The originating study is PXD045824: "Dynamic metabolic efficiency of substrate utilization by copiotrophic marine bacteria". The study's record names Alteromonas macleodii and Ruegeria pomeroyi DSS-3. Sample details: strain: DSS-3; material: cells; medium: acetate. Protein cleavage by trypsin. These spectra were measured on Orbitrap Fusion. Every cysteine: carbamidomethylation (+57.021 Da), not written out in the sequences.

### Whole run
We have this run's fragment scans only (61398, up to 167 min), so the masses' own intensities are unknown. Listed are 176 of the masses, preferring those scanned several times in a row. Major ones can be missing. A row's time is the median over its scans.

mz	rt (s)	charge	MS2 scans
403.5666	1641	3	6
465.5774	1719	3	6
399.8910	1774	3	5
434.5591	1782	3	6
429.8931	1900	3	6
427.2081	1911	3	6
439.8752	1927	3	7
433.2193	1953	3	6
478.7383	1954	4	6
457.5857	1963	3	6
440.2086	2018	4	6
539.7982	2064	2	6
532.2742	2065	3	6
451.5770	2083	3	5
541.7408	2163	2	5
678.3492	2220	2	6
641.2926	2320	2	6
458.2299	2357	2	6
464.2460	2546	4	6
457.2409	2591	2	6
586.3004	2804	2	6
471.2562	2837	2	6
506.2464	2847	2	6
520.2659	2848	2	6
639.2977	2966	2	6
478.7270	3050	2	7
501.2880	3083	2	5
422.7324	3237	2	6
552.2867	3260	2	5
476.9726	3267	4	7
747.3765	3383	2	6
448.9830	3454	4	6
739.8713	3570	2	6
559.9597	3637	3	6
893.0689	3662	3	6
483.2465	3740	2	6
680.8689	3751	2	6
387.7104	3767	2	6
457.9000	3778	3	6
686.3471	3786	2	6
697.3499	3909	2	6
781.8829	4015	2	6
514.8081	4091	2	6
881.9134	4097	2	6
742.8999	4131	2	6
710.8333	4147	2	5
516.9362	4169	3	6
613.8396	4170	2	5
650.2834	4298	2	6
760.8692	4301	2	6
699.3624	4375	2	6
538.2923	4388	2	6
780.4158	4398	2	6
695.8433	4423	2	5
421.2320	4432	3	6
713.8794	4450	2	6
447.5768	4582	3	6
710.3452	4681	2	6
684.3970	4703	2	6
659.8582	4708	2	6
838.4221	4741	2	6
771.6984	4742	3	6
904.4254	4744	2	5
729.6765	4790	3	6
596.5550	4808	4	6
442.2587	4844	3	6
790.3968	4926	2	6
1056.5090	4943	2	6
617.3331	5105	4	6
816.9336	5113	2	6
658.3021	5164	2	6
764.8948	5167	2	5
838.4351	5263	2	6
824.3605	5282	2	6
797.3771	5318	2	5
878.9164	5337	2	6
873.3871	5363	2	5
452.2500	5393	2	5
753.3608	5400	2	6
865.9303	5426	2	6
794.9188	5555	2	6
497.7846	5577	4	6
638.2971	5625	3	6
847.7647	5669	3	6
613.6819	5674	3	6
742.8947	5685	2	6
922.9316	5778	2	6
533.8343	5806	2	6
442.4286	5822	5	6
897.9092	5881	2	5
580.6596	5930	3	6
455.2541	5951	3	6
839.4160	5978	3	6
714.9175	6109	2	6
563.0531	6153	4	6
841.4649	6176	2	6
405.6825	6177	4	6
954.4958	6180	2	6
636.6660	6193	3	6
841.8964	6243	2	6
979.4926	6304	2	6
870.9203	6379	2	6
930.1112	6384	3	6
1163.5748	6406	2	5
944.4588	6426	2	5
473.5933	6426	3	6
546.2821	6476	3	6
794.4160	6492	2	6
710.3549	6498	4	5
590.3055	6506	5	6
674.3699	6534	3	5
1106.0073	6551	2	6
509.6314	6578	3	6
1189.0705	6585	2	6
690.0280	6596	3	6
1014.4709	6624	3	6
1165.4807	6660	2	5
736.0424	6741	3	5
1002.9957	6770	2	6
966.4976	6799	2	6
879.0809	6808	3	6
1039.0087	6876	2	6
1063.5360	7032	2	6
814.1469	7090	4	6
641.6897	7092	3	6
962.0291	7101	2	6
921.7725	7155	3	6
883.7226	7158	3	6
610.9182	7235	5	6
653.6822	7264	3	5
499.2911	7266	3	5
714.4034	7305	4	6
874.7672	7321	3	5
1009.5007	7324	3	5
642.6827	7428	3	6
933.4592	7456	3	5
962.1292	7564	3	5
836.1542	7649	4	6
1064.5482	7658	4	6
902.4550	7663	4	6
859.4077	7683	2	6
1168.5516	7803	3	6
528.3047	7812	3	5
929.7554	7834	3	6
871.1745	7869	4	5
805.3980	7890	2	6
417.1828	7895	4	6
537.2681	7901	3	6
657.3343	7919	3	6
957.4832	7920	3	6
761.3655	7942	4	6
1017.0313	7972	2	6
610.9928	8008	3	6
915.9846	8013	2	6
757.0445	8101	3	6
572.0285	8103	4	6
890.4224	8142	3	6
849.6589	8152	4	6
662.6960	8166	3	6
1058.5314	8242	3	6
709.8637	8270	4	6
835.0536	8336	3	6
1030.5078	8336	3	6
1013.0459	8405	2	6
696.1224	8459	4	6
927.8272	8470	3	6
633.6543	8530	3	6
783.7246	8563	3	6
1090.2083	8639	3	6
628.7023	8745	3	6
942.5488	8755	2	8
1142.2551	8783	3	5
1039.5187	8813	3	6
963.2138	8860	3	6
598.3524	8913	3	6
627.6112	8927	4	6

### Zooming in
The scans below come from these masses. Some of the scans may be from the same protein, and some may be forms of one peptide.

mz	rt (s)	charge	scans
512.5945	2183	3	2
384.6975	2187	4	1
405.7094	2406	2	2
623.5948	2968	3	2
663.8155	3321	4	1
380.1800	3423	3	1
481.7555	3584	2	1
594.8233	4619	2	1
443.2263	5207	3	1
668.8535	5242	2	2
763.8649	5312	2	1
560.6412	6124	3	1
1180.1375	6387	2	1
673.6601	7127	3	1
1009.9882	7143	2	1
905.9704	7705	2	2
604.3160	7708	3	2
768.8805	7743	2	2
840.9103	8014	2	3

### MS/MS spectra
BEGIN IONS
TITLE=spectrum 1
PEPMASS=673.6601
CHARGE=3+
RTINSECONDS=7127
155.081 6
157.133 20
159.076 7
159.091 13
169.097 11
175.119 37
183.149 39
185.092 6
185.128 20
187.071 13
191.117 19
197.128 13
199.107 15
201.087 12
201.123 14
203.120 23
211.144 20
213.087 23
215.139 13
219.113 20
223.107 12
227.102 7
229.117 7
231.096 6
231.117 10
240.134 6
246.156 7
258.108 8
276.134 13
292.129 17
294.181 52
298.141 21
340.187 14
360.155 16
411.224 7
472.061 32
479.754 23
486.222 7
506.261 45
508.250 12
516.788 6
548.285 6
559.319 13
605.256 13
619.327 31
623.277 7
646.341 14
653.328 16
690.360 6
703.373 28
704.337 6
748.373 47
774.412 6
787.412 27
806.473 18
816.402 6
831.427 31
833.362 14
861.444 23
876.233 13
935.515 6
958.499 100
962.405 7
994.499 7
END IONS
Labelled peaks: y1 = 175.119, y4 = 548.285, y5 = 619.327, y6 = 748.373, y7 = 861.444, y8 = 958.499, y8(2+) = 479.754, b2 = 219.113, b6 = 605.256, b7 = 704.337, b8 = 833.362, b9 = 962.405, a2 = 191.117, internal EAG = 258.108, internal PLE = 340.187, internal PLEA = 411.224
Proposed sequence: FAEAGEVEEVPLEAMIER (prob. 0.99)
Source protein: DNA topoisomerase 4 subunit A (parC, Q5LVH5)
Likely co-fragmented peptide: SGFAFDALMSYGAGSGNVAAK (3+, m/z 674.32): b3 = 292.129, y6 = 559.319, y8 = 703.373, y9 = 774.412, y10 = 831.427, y11 = 994.499

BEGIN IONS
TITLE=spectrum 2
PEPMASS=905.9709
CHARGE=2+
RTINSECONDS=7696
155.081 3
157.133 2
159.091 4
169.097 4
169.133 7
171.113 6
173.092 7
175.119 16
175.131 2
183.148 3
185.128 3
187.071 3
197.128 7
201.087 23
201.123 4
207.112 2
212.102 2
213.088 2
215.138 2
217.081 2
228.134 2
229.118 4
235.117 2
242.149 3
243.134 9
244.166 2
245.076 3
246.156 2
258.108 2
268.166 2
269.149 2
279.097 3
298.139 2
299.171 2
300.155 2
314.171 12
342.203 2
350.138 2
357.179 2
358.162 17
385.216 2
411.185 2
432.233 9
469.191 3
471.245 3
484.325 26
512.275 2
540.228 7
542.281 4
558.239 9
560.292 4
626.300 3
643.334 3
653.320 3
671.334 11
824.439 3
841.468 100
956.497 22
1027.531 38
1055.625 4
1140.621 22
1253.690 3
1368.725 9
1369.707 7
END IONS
Labelled peaks: y1 = 175.119, y2 = 246.156, y3 = 432.233, y4 = 560.292, y7 = 841.468, y8 = 956.497, y9 = 1027.531, y10 = 1140.621, y11 = 1253.690, y12 = 1368.725, b2 = 201.087, b3 = 314.171, b5 = 558.239, y4-H2O = 542.281, y7-NH3 = 824.439, b5-H2O = 540.228, b6-H2O = 653.320, a2 = 173.092, internal LA-CO = 157.133, internal PA = 169.097, internal LA = 185.128, internal AD = 187.071, internal DL-CO = 201.123, internal DP = 213.088, internal EI-CO = 215.138, internal ED-CO = 217.081, internal DL = 229.118, internal LQ = 242.149, internal EI = 243.134, internal ED = 245.076, internal LAD = 300.155, internal DLL = 342.203, internal IED = 358.162, internal IEDL = 471.245, imm(W) = 159.091
Proposed sequence: AEIEDLLADPALQWAR (prob. 0.99)
Source protein: DNA topoisomerase 4 subunit A (parC, Q5LVH5)

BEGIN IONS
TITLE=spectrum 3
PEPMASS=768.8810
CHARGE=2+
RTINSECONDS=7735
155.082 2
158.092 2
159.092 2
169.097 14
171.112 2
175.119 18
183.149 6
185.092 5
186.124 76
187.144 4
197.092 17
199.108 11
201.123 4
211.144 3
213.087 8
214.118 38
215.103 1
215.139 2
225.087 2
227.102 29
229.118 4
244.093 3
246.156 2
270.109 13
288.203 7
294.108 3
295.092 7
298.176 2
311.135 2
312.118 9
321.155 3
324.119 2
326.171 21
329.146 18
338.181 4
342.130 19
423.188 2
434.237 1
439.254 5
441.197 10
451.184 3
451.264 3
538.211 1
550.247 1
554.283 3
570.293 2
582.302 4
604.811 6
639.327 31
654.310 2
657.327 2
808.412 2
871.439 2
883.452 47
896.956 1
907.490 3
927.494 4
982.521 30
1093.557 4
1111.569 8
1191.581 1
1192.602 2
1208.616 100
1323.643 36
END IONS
Labelled peaks: y1 = 175.119, y2 = 338.181, y3 = 451.264, y4 = 582.302, y5 = 639.327, y7 = 883.452, y8 = 982.521, y9 = 1111.569, y10 = 1208.616, y10(2+) = 604.811, y11 = 1323.643, b2 = 214.118, b3 = 329.146, b6 = 654.310, y1-NH3 = 158.092, y2-NH3 = 321.155, y3-NH3 = 434.237, y9-H2O = 1093.557, y10-NH3 = 1191.581, b2-NH3 = 197.092, b3-H2O = 311.135, b3-NH3 = 312.118, b5-NH3 = 538.211, a2 = 186.124, internal DP-CO = 185.092, internal PE-CO = 199.108, internal EV-CO = 201.123, internal DP = 213.087, internal VD = 215.103, internal PE = 227.102, internal EV = 229.118, internal DPE-H2O = 324.119, internal PEV = 326.171, internal DPE = 342.130, internal PEVL = 439.254, internal VDPE = 441.197, internal PEVLM = 570.293
Proposed sequence: NVDPEVLMGMLYR (prob. 0.99)
Source protein: DNA topoisomerase 4 subunit A (parC, Q5LVH5)

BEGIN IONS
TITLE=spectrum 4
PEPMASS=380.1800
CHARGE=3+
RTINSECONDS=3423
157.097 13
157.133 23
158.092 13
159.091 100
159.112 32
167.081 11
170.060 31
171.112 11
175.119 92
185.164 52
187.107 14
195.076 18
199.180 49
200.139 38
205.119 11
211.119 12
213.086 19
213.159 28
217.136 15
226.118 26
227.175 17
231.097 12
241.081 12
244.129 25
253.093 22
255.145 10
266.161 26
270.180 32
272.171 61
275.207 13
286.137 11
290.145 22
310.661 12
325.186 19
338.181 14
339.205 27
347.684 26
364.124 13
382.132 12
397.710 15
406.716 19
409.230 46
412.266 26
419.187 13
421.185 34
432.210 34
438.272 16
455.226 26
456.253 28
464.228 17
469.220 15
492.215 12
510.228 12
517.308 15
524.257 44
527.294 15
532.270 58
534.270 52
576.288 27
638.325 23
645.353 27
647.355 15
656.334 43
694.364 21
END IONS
Labelled peaks: y1 = 175.119, y2 = 272.171, y3 = 409.230, y3(2+) = 205.119, y4 = 524.257, y6 = 694.364, y6(2+) = 347.684, y1-NH3 = 158.092, y2-NH3 = 255.145, y5-NH3(2+) = 310.661, y7-NH3(2+) = 432.210, b2-H2O = 241.081, a2 = 231.097, internal GID = 286.137, imm(W) = 159.091
Proposed sequence: EEWGIDHPR (prob. 0.99)
Source protein: DNA topoisomerase 4 subunit A (parC, Q5LVH5)

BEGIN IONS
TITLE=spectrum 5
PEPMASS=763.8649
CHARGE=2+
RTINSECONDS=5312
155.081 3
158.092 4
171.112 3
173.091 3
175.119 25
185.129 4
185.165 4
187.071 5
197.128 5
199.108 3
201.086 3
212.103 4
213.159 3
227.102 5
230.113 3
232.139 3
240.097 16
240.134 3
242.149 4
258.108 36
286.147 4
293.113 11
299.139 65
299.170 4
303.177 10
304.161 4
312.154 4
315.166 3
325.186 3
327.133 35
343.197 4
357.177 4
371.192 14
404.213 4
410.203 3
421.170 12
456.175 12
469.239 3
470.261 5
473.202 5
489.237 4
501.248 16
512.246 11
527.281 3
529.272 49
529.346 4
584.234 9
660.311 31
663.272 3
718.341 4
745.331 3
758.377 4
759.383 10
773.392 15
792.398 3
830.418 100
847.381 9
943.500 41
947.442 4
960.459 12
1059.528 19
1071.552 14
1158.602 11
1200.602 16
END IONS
Labelled peaks: y1 = 175.119, y2 = 232.139, y3 = 303.177, y5 = 529.272, y6 = 660.311, y7 = 773.392, y8 = 830.418, y9 = 943.500, y10 = 1071.552, y11 = 1200.602, b2 = 327.133, b3 = 456.175, b4 = 584.234, y1-NH3 = 158.092, y3-NH3 = 286.147, y5-NH3 = 512.246, y10-H2O(2+) = 527.281, a2 = 299.139, internal IG = 171.112, internal EA-CO = 173.091, internal PE-CO = 199.108, internal EA = 201.086, internal PE = 227.102, internal EQ-CO = 230.113, internal EQ-H2O = 240.097, internal QI = 242.149, internal EQ = 258.108, internal YE = 293.113, internal QIG = 299.170, internal EQI = 371.192, internal YEQ = 421.170
Proposed sequence: YYEQIGLMPEAGR (prob. 0.99)
Source protein: Transcriptional regulator, MerR family (SPOA0389, Q5LKJ2)

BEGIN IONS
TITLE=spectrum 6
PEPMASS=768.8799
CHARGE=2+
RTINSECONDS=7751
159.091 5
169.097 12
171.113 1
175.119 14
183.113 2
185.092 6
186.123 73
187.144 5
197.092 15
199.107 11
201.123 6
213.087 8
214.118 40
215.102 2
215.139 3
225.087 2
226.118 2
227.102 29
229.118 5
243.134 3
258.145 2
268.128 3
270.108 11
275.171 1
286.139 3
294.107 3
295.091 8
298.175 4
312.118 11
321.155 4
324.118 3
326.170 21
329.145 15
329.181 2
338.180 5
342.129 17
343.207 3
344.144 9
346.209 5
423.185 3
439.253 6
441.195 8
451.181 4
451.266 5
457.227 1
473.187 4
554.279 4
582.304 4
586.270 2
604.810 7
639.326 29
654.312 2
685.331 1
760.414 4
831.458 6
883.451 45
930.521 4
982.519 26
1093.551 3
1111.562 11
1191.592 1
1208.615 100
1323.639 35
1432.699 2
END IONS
Same precursor as scan 3 and at about the same time. Shared peaks include scan 3's y4, y5, y7, y8, y9, y10, y10(2+) and y11.
Labelled peaks: y1 = 175.119, y2 = 338.180, y3 = 451.266, y4 = 582.304, y5 = 639.326, y7 = 883.451, y8 = 982.519, y9 = 1111.562, y10 = 1208.615, y10(2+) = 604.810, y11 = 1323.639, b2 = 214.118, b3 = 329.145, b6 = 654.312, y2-NH3 = 321.155, y9-H2O = 1093.551, y10-NH3 = 1191.592, b2-NH3 = 197.092, b3-NH3 = 312.118, a2 = 186.123, internal DP-CO = 185.092, internal PE-CO = 199.107, internal DP = 213.087, internal VD = 215.102, internal PE = 227.102, internal DPE-H2O = 324.118, internal PEV = 326.170, internal DPE = 342.129, internal PEVL = 439.253, internal VDPE = 441.195
Proposed sequence: NVDPEVLMGMLYR (prob. 0.99)
Source protein: DNA topoisomerase 4 subunit A (parC, Q5LVH5)
Likely co-fragmented peptide: LDDIEVPTSWSQVASDVIAQK (3+, m/z 767.72): b2 = 229.118, y2 = 275.171, b3 = 344.144, y3 = 346.209, b4 = 457.227, b5 = 586.270, y7 = 760.414, y8 = 831.458, y9 = 930.521

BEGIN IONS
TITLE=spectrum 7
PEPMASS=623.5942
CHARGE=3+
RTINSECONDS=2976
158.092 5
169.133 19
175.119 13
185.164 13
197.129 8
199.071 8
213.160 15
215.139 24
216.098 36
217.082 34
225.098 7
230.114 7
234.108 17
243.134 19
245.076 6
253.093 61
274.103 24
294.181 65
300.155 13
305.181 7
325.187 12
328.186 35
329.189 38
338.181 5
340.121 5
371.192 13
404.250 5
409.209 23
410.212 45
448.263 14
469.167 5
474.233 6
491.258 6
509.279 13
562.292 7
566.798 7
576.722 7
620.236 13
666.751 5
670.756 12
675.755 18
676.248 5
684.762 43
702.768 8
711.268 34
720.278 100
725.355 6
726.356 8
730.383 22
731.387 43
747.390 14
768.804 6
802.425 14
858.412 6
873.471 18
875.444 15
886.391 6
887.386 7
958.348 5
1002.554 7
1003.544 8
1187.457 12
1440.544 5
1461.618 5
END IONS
Labelled peaks: y2 = 234.108, b2 = 253.093, b3 = 340.121, b4 = 469.167, b8 = 958.348, b10(2+) = 576.722, b11(2+) = 620.236, b12(2+) = 684.762, b13(2+) = 720.278, b14(2+) = 768.804, y2-H2O = 216.098, y2-NH3 = 217.082, b12-H2O(2+) = 675.755, b13-H2O(2+) = 711.268, a2 = 225.098, internal GSE = 274.103, internal PVQ = 325.187
Proposed sequence: DHSECLTDHGSEAPVQS (prob. 0.99)
Source protein: Transcriptional regulator, MerR family (SPOA0389, Q5LKJ2)

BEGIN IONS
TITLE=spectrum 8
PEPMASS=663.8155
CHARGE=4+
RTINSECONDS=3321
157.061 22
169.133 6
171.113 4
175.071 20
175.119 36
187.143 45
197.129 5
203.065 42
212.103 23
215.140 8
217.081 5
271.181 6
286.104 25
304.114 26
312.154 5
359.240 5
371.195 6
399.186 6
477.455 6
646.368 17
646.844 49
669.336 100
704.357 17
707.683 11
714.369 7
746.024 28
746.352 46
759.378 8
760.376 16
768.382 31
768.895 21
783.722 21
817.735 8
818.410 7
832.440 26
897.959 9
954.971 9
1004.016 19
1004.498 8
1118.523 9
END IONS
Labelled peaks: y1 = 175.119, y4(2+) = 271.181, y12(2+) = 646.844, y13(2+) = 704.357, y14(2+) = 768.382, y15(2+) = 832.440, y16(2+) = 897.959, y17(2+) = 954.971, y18(3+) = 669.336, y19(3+) = 707.683, y20(2+) = 1118.523, y20(3+) = 746.024, y21(3+) = 783.722, b2 = 203.065, b3 = 304.114, y14-H2O(2+) = 759.378, b3-H2O = 286.104, b4-H2O = 399.186, a2 = 175.071, internal TI-CO = 187.143, internal TI-H2O = 197.129, internal PN = 212.103, internal TI = 215.140, internal DT = 217.081
Proposed sequence: SDTIDDPNMKQDGGGHQVSEPLRR (prob. 0.99)
Source protein: DNA topoisomerase 4 subunit A (parC, Q5LVH5)

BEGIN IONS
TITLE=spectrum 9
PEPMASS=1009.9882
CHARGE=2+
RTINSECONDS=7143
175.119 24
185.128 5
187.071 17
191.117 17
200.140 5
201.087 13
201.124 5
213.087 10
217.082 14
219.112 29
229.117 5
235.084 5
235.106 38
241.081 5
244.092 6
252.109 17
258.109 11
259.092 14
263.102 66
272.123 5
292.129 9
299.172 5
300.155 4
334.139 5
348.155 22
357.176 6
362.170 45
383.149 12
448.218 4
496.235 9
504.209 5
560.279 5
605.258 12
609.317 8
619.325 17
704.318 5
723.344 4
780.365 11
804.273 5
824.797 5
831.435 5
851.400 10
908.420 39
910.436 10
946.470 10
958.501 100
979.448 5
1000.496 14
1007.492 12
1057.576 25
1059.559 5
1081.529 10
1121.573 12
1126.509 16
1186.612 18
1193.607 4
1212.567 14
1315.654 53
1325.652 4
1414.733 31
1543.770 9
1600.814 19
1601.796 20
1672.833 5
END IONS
Same neutral mass as scan 1, at another charge and at about the same time. Recurring here: scan 1's b2, b6, y1, y5 and y8.
Labelled peaks: y1 = 175.119, y5 = 619.325, y8 = 958.501, y9 = 1057.576, y10 = 1186.612, y11 = 1315.654, y12 = 1414.733, y13 = 1543.770, b2 = 219.112, b3 = 348.155, b6 = 605.258, b7 = 704.318, a2 = 191.117, internal EAG = 258.109, internal AEA = 272.123, internal AGEV = 357.176
Proposed sequence: FAEAGEVEEVPLEAMIER (prob. 0.99)
Source protein: DNA topoisomerase 4 subunit A (parC, Q5LVH5)
Likely co-fragmented peptide: SGFAFDALMSYGAGSGNVAAK (2+, m/z 1010.97): b3 = 292.129, y10 = 831.435, y12 = 1081.529, y13 = 1212.567, y14 = 1325.652

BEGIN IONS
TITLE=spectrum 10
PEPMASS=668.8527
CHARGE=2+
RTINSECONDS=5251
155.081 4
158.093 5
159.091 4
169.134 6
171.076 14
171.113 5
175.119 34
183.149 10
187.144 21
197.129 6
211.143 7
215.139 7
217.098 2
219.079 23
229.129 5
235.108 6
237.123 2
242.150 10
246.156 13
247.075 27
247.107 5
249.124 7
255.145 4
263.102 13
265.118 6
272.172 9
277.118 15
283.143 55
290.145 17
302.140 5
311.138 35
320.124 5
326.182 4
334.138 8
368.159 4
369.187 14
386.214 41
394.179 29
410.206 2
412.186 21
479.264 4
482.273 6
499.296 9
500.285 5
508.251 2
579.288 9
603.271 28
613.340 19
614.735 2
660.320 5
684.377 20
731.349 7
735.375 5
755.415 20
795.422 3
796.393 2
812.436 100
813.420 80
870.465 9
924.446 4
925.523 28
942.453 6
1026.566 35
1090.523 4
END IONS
Labelled peaks: y1 = 175.119, y4 = 386.214, y5 = 499.296, y6 = 613.340, y7 = 684.377, y8 = 755.415, y9 = 812.436, y10 = 925.523, y11 = 1026.566, b2 = 311.138, b3 = 412.186, y1-NH3 = 158.093, y4-NH3 = 369.187, y5-NH3 = 482.273, b3-H2O = 394.179, a2 = 283.143, internal PG = 155.081, internal IG = 171.113, internal LP-CO = 183.149, internal TI-CO = 187.144, internal TI-H2O = 197.129, internal LP = 211.143, internal TI = 215.139, internal YT-CO = 237.123, internal IGA = 242.150, internal YT-H2O = 247.107, internal YT = 265.118
Proposed sequence: FYTIGAANLPGGR (prob. 0.99)
Source protein: DNA topoisomerase 4 subunit A (parC, Q5LVH5)

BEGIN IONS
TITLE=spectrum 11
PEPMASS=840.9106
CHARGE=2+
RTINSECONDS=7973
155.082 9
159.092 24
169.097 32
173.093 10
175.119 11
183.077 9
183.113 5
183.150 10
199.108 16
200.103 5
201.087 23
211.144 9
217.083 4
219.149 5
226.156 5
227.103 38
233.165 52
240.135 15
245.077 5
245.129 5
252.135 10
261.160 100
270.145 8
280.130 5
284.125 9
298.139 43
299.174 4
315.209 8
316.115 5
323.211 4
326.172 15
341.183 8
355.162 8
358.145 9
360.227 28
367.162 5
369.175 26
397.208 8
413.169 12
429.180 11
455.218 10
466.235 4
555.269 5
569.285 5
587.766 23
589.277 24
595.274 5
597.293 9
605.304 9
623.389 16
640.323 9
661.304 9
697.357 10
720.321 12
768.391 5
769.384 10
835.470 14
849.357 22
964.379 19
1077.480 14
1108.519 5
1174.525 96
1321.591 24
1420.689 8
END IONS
Labelled peaks: y1 = 175.119, y5 = 589.277, y6 = 720.321, y7 = 849.357, y8 = 964.379, y9 = 1077.480, y10 = 1174.525, y10(2+) = 587.766, y11 = 1321.591, y11(2+) = 661.304, b2 = 261.160, b3 = 360.227, a2 = 233.165, internal PL-CO = 183.150, internal PE-CO = 199.108, internal PL = 211.144, internal DE-CO = 217.083, internal PE = 227.103, internal DE = 245.077, internal FP = 245.129, internal PLD = 326.172, internal EMP = 358.145
Proposed sequence: FLVFPLDEMPEMGR (prob. 0.99)
Source protein: DNA topoisomerase 4 subunit A (parC, Q5LVH5)

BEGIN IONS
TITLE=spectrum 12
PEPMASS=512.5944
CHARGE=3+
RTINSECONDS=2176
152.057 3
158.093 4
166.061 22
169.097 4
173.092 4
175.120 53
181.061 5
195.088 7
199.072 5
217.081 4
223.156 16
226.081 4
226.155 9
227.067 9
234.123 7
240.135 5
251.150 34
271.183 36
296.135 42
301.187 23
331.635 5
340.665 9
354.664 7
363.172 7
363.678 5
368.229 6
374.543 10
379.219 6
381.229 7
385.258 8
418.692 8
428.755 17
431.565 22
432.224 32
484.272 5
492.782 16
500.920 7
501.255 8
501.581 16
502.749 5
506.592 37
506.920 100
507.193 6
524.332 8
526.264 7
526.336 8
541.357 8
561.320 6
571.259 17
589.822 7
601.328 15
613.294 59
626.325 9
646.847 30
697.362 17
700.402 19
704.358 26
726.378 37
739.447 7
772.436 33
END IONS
Relative to scan 8, the neutral mass is about 1116.47 Da lighter. Shared peaks include scan 8's y1, y4(2+), y12(2+) and y13(2+).
Labelled peaks: y1 = 175.120, y4 = 541.357, y4(2+) = 271.183, y6(2+) = 379.219, y7(2+) = 428.755, y8(2+) = 492.782, y9(2+) = 561.320, y10(2+) = 589.822, y12(2+) = 646.847, y12(3+) = 431.565, y13(2+) = 704.358, y1-NH3 = 158.093, y4-NH3 = 524.332, y8-NH3(2+) = 484.272, b2-H2O = 226.081, b2-NH3 = 227.067, b7-H2O(2+) = 331.635, precursor-H2O(3+) = 506.592, precursor-NH3(3+) = 506.920
Proposed sequence: QDGGGHQVSEPLRR (prob. 0.99)
Source protein: DNA topoisomerase 4 subunit A (parC, Q5LVH5)

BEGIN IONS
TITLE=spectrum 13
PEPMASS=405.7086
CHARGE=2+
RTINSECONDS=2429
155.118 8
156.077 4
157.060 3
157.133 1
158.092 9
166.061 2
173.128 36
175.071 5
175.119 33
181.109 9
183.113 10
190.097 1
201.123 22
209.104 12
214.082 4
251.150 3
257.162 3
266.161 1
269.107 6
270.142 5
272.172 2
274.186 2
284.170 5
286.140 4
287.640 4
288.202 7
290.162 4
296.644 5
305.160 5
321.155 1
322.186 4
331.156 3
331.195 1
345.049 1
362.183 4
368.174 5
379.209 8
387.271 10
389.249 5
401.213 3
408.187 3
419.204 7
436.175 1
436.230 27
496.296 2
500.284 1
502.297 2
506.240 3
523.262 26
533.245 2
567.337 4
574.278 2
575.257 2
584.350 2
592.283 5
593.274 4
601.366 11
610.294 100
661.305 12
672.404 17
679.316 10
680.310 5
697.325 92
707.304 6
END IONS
Labelled peaks: y1 = 175.119, y2 = 322.186, y3 = 379.209, y4 = 436.230, y5 = 523.262, y6 = 610.294, y7 = 697.325, b2 = 201.123, y1-NH3 = 158.092, y2-NH3 = 305.160, y3-NH3 = 362.183, y4-NH3 = 419.204, y5-NH3 = 506.240, y6-H2O = 592.283, y6-H2O(2+) = 296.644, y7-H2O = 679.316, b2-H2O = 183.113, b3-H2O = 270.142, a2 = 173.128, internal SS-H2O = 157.060, internal SS = 175.071
Proposed sequence: LSSSGGFR (prob. 0.99)
Source protein: DNA topoisomerase 4 subunit A (parC, Q5LVH5)
Likely co-fragmented peptide: HAVDLVR (2+, m/z 405.23): b2 = 209.104, y2 = 274.186, y3 = 387.271, y4 = 502.297, y5 = 601.366, y6 = 672.404

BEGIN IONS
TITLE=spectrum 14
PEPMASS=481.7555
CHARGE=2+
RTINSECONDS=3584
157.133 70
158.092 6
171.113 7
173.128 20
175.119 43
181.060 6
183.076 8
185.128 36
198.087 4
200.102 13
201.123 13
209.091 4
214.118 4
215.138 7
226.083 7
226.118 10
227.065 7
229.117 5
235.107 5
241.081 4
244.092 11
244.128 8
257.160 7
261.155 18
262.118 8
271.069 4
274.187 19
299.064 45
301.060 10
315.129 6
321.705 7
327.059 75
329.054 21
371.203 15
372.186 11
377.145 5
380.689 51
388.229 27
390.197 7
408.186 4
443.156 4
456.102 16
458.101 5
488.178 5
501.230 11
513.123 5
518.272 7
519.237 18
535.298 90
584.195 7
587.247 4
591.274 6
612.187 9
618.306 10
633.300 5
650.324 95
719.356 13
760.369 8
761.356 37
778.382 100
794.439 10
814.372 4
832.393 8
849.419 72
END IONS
Labelled peaks: y1 = 175.119, y2 = 274.187, y3 = 388.229, y4 = 535.298, y5 = 650.324, y6 = 778.382, y7 = 849.419, b2 = 185.128, y1-NH3 = 158.092, y2-NH3 = 257.160, y3-NH3 = 371.203, y4-NH3 = 518.272, y5-NH3 = 633.300, y6-H2O = 760.369, y6-NH3 = 761.356, y6-H2O(2+) = 380.689, y7-NH3 = 832.393, a2 = 157.133, internal AQ = 200.102, internal NV = 214.118, internal QD = 244.092, internal FN = 262.118, internal AQD = 315.129, internal DFN = 377.145
Proposed sequence: LAQDFNVR (prob. 0.99)
Source protein: DNA topoisomerase 4 subunit A (parC, Q5LVH5)

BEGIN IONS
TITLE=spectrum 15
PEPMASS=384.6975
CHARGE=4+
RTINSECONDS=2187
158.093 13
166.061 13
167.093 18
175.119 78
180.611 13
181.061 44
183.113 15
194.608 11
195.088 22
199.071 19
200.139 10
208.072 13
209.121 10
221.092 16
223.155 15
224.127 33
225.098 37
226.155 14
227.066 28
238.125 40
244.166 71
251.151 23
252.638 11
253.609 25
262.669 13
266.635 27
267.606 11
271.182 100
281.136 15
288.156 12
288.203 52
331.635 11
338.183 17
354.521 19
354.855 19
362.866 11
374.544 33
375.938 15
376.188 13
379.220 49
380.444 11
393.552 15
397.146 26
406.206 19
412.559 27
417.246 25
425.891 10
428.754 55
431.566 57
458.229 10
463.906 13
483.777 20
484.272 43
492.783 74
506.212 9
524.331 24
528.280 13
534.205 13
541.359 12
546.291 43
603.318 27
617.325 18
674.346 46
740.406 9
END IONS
The same neutral mass as scan 12, in a different charge state and at about the same time. The peaks in common include scan 12's y1, y4, y4(2+), y6(2+), y7(2+), y8(2+) and y12(3+).
Labelled peaks: y1 = 175.119, y4 = 541.359, y4(2+) = 271.182, y6(2+) = 379.220, y7(2+) = 428.754, y8(2+) = 492.783, y9(3+) = 374.544, y10(3+) = 393.552, y11(3+) = 412.559, y12(3+) = 431.566, y1-NH3 = 158.093, y4-NH3 = 524.331, y4-NH3(2+) = 262.669, y6-NH3 = 740.406, y8-H2O(2+) = 483.777, y8-NH3(2+) = 484.272, b2-NH3 = 227.066, b5-H2O = 397.146, b6-H2O = 534.205, b6-H2O(2+) = 267.606, b7-H2O(2+) = 331.635, precursor-NH3(4+) = 380.444, internal GH-CO = 167.093, internal GH = 195.088
Proposed sequence: QDGGGHQVSEPLRR (prob. 0.99)
Source protein: DNA topoisomerase 4 subunit A (parC, Q5LVH5)
Likely co-fragmented peptide: SHLHGAEELR (3+, m/z 383.53): b2 = 225.098, y2 = 288.203, b3 = 338.183, y3 = 417.246, y4 = 546.291, y5 = 617.325, y6 = 674.346

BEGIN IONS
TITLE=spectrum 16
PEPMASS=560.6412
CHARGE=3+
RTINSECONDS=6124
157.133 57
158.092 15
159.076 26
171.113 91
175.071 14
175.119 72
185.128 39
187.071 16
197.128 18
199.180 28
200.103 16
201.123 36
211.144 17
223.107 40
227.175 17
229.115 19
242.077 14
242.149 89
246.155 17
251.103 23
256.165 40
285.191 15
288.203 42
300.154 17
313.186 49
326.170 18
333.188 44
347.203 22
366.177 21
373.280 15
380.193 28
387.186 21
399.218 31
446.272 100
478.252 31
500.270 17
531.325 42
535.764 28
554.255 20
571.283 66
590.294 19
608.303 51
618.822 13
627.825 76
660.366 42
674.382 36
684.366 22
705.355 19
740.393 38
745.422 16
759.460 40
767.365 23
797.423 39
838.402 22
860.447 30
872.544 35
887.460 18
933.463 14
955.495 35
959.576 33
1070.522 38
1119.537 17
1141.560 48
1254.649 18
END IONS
Labelled peaks: y1 = 175.119, y2 = 246.155, y3 = 347.203, y5 = 531.325, y6 = 660.366, y7 = 797.423, y7(2+) = 399.218, y9 = 955.495, y9(2+) = 478.252, y10 = 1070.522, y10(2+) = 535.764, y11 = 1141.560, y11(2+) = 571.283, y12 = 1254.649, y12(2+) = 627.825, y13(2+) = 684.366, b2 = 171.113, b3 = 242.149, b4 = 313.186, y1-NH3 = 158.092, y12-H2O(2+) = 618.822, a4 = 285.191, internal IA-CO = 157.133, internal GT = 159.076, internal IA = 185.128, internal AD = 187.071, internal IL-CO = 199.180, internal IL = 227.175, internal IAA = 256.165, internal LAD = 300.154
Proposed sequence: GIAAILADGTHEAITAR (prob. 0.99)
Source protein: Polar amino acid uptake family ABC transporter, periplasmic substrate-binding protein (SPOA0069, Q5LLF8)
Likely co-fragmented peptide: AGAVADILQAGGVTYDR (3+, m/z 559.62): b3 = 200.103, y4 = 554.255, y7 = 767.365, y8 = 838.402

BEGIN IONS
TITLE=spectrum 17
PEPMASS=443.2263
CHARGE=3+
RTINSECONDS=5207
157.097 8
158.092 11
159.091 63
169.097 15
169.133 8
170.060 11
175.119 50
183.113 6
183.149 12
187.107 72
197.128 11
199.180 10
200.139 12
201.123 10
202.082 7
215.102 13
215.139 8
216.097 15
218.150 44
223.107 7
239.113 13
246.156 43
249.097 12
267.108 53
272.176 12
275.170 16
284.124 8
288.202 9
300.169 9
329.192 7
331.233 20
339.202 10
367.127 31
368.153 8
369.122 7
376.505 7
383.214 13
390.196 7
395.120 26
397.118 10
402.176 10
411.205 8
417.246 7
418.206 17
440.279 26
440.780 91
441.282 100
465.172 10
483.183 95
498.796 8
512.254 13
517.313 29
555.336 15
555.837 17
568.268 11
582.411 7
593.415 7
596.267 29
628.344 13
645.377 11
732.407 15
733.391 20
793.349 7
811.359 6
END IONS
Labelled peaks: y2 = 218.150, y3 = 331.233, y4 = 517.313, y5 = 645.377, y6 = 732.407, b2 = 267.108, b3 = 368.153, b4 = 483.183, b5 = 596.267, b7 = 811.359, y2-H2O = 200.139, y2-NH3 = 201.123, y5-NH3 = 628.344, b2-H2O = 249.097, b4-H2O = 465.172, b7-H2O = 793.349, a2 = 239.113, a5 = 568.268, internal SQW = 402.176, imm(W) = 159.091
Proposed sequence: HETDLSQWLAK (prob. 0.99)
Source protein: DNA topoisomerase 4 subunit A (parC, Q5LVH5)

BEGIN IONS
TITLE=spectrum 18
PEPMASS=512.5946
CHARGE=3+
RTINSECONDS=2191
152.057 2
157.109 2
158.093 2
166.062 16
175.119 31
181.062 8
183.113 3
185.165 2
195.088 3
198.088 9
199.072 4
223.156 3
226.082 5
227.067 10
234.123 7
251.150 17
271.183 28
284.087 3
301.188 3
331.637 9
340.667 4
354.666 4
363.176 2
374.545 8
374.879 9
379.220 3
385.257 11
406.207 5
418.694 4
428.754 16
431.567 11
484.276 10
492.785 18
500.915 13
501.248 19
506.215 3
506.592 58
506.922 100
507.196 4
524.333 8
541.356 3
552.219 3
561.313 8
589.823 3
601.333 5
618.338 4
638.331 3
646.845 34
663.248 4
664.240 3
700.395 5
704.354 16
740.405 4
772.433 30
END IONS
The same precursor as scan 12 and at about the same time. Recurring here: scan 12's y6(2+), y7(2+), y8(2+), y9(2+), y10(2+), y12(2+), y12(3+) and y13(2+).
Labelled peaks: y1 = 175.119, y4 = 541.356, y4(2+) = 271.183, y6(2+) = 379.220, y7(2+) = 428.754, y8(2+) = 492.785, y9(2+) = 561.313, y10(2+) = 589.823, y11(2+) = 618.338, y12(2+) = 646.845, y12(3+) = 431.567, y13(2+) = 704.354, b6 = 552.219, y1-H2O = 157.109, y1-NH3 = 158.093, y4-NH3 = 524.333, y6-NH3 = 740.405, y12-NH3(2+) = 638.331, b2-H2O = 226.082, b2-NH3 = 227.067, b3-NH3 = 284.087, b7-NH3 = 663.248, b7-H2O(2+) = 331.637, precursor-H2O(3+) = 506.592, precursor-NH3(3+) = 506.922, internal GH = 195.088
Proposed sequence: QDGGGHQVSEPLRR (prob. 0.99)
Source protein: DNA topoisomerase 4 subunit A (parC, Q5LVH5)

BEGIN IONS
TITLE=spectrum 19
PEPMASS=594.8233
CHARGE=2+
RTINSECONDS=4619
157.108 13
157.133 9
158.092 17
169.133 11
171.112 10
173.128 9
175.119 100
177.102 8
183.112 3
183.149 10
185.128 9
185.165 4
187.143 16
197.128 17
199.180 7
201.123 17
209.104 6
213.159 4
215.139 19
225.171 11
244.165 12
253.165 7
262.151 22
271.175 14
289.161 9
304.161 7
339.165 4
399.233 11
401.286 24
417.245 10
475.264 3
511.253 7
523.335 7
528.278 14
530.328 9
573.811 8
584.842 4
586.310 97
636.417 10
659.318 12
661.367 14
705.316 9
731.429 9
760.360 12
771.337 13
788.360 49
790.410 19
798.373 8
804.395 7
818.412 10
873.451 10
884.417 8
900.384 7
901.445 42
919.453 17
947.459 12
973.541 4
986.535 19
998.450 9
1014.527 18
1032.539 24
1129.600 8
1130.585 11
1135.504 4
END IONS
Labelled peaks: y1 = 175.119, y3 = 401.286, y4 = 530.328, y5 = 661.367, y6 = 790.410, y7 = 919.453, y8 = 1032.539, b3 = 399.233, b4 = 528.278, b5 = 659.318, b6 = 788.360, b7 = 901.445, b8 = 1014.527, y1-H2O = 157.108, y1-NH3 = 158.092, y2-NH3 = 271.175, b2-NH3 = 253.165, b4-NH3 = 511.253, b6-NH3 = 771.337, b7-NH3 = 884.417, a6 = 760.360, a7 = 873.451, a8 = 986.535, precursor-NH3(2+) = 586.310
Proposed sequence: RLEEMELIR (prob. 0.99)
Source protein: DNA topoisomerase 4 subunit A (parC, Q5LVH5)

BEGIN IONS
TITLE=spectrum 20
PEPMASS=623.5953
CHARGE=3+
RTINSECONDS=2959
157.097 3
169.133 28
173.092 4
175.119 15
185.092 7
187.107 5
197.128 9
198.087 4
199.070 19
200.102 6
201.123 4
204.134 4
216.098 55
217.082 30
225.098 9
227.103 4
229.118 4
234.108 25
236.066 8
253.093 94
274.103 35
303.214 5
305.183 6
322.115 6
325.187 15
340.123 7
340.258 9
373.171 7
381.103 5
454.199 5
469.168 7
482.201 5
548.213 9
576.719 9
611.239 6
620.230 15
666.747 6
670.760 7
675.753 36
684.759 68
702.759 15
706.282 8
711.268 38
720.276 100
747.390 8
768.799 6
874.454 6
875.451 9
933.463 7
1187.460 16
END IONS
Same precursor as scan 7 and at about the same time. The peaks in common include scan 7's b3, b4, b10(2+), b11(2+), b12(2+), b13(2+), b14(2+) and y2.
Labelled peaks: y2 = 234.108, b2 = 253.093, b3 = 340.123, b4 = 469.168, b9(2+) = 548.213, b10(2+) = 576.719, b11(2+) = 620.230, b12(2+) = 684.759, b13(2+) = 720.276, b14(2+) = 768.799, y2-H2O = 216.098, y2-NH3 = 217.082, b3-H2O = 322.115, b11-H2O(2+) = 611.239, b12-H2O(2+) = 675.753, b13-H2O(2+) = 711.268, a2 = 225.098, internal PV-CO = 169.133, internal PV = 197.128, internal GSE = 274.103, internal PVQ = 325.187
Proposed sequence: DHSECLTDHGSEAPVQS (prob. 0.99)
Source protein: Transcriptional regulator, MerR family (SPOA0389, Q5LKJ2)

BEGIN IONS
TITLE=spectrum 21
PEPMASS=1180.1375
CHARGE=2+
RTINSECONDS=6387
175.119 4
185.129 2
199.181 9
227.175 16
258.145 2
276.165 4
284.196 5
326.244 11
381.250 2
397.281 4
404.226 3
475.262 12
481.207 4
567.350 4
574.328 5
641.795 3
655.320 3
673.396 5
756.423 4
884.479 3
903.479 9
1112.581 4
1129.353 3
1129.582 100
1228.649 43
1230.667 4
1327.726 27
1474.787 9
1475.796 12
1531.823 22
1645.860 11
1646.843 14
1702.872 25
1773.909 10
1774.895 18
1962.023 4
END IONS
Labelled peaks: y1 = 175.119, y2 = 276.165, y3 = 404.226, y4 = 475.262, y5 = 574.328, y6 = 673.396, y8 = 903.479, y10 = 1129.582, y11 = 1228.649, y12 = 1327.726, y13 = 1474.787, y14 = 1531.823, y15 = 1645.860, y16 = 1702.872, y17 = 1773.909, b2 = 227.175, b3 = 326.244, b4 = 397.281, b10 = 884.479, b6-H2O = 567.350, a2 = 199.181, internal VAS = 258.145, internal LVA = 284.196, y13 M+1 = 1475.796
Proposed sequence: LLVASTAGNGFVVPETEVVAQTR with an M+1 precursor (prob. 0.99)
Source protein: DNA topoisomerase 4 subunit A (parC, Q5LVH5)

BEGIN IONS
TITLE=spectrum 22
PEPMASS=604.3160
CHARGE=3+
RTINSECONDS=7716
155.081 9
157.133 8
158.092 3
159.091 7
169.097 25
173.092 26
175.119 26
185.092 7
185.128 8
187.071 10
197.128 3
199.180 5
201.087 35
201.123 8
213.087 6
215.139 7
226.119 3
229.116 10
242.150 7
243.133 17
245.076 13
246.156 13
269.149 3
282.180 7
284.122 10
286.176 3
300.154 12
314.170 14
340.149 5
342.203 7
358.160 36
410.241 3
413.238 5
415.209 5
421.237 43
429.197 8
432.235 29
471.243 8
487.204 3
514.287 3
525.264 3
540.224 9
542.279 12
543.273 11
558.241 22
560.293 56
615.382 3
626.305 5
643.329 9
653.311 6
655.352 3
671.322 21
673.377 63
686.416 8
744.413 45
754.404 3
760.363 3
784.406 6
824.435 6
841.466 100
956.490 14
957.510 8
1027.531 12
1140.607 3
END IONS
Same neutral mass as scan 2, in a different charge state and at about the same time. The peaks in common include scan 2's y1, y2, y3, y4, y7, y8, y9 and y10.
Labelled peaks: y1 = 175.119, y2 = 246.156, y3 = 432.235, y4 = 560.293, y5 = 673.377, y6 = 744.413, y7 = 841.466, y7(2+) = 421.237, y8 = 956.490, y9 = 1027.531, y10 = 1140.607, b2 = 201.087, b3 = 314.170, b5 = 558.241, b6 = 671.322, b7 = 784.406, y1-NH3 = 158.092, y3-NH3 = 415.209, y4-H2O = 542.279, y7-NH3 = 824.435, b5-H2O = 540.224, b6-H2O = 653.311, a2 = 173.092, a3 = 286.176, a6 = 643.329, internal LA-CO = 157.133, internal PA = 169.097, internal DP-CO = 185.092, internal LA = 185.128, internal AD = 187.071, internal DL-CO = 201.123, internal DP = 213.087, internal EI-CO = 215.139, internal DL = 229.116, internal LQ = 242.150, internal EI = 243.133, internal ED = 245.076, internal PAL = 282.180, internal ADP = 284.122, internal LAD = 300.154, internal IED-H2O = 340.149, internal DLL = 342.203, internal IED = 358.160, internal PALQ = 410.241, internal DLLA = 413.238, internal IEDL = 471.243, internal EIED = 487.204, imm(W) = 159.091
Proposed sequence: AEIEDLLADPALQWAR (prob. 0.99)
Source protein: DNA topoisomerase 4 subunit A (parC, Q5LVH5)

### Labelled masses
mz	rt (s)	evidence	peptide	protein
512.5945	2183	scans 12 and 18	QDGGGHQVSEPLRR	parC
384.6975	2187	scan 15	QDGGGHQVSEPLRR	parC
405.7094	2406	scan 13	LSSSGGFR	parC
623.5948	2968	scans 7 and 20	DHSECLTDHGSEAPVQS	Transcriptional regulator, MerR family (Q5LKJ2)
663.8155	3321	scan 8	SDTIDDPNMKQDGGGHQVSEPLRR	parC
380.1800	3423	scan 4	EEWGIDHPR	parC
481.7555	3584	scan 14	LAQDFNVR	parC
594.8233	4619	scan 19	RLEEMELIR	parC
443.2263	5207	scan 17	HETDLSQWLAK	parC
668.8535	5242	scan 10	FYTIGAANLPGGR	parC
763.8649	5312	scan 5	YYEQIGLMPEAGR	Transcriptional regulator, MerR family (Q5LKJ2)
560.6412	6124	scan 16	GIAAILADGTHEAITAR	Polar amino acid uptake family ABC transporter, periplasmic substrate-binding protein (Q5LLF8)
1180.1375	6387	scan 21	LLVASTAGNGFVVPETEVVAQTR with an M+1 precursor	parC
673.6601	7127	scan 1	FAEAGEVEEVPLEAMIER	parC
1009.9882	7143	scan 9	FAEAGEVEEVPLEAMIER	parC
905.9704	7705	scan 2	AEIEDLLADPALQWAR	parC
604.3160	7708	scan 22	AEIEDLLADPALQWAR	parC
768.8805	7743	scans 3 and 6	NVDPEVLMGMLYR	parC
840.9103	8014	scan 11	FLVFPLDEMPEMGR	parC

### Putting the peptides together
- Scans 1, 2, 3, 4, 6, 8, 9, 10, 11, 12, 13, 14, 15, 17, 18, 19, 21 and 22: 13 peptides of DNA topoisomerase 4 subunit A (parC, Q5LVH5). These scans cover residues 2-25, 67-74, 102-109, 320-332, 421-429, 464-472, 482-497, 522-539, 594-606, 636-658, 692-705 and 753-763 of its 782 residues.
- Scans 5, 7 and 20: 2 peptides of Transcriptional regulator, MerR family (SPOA0389, Q5LKJ2). These scans cover residues 20-32 and 129-145 of its 145 residues.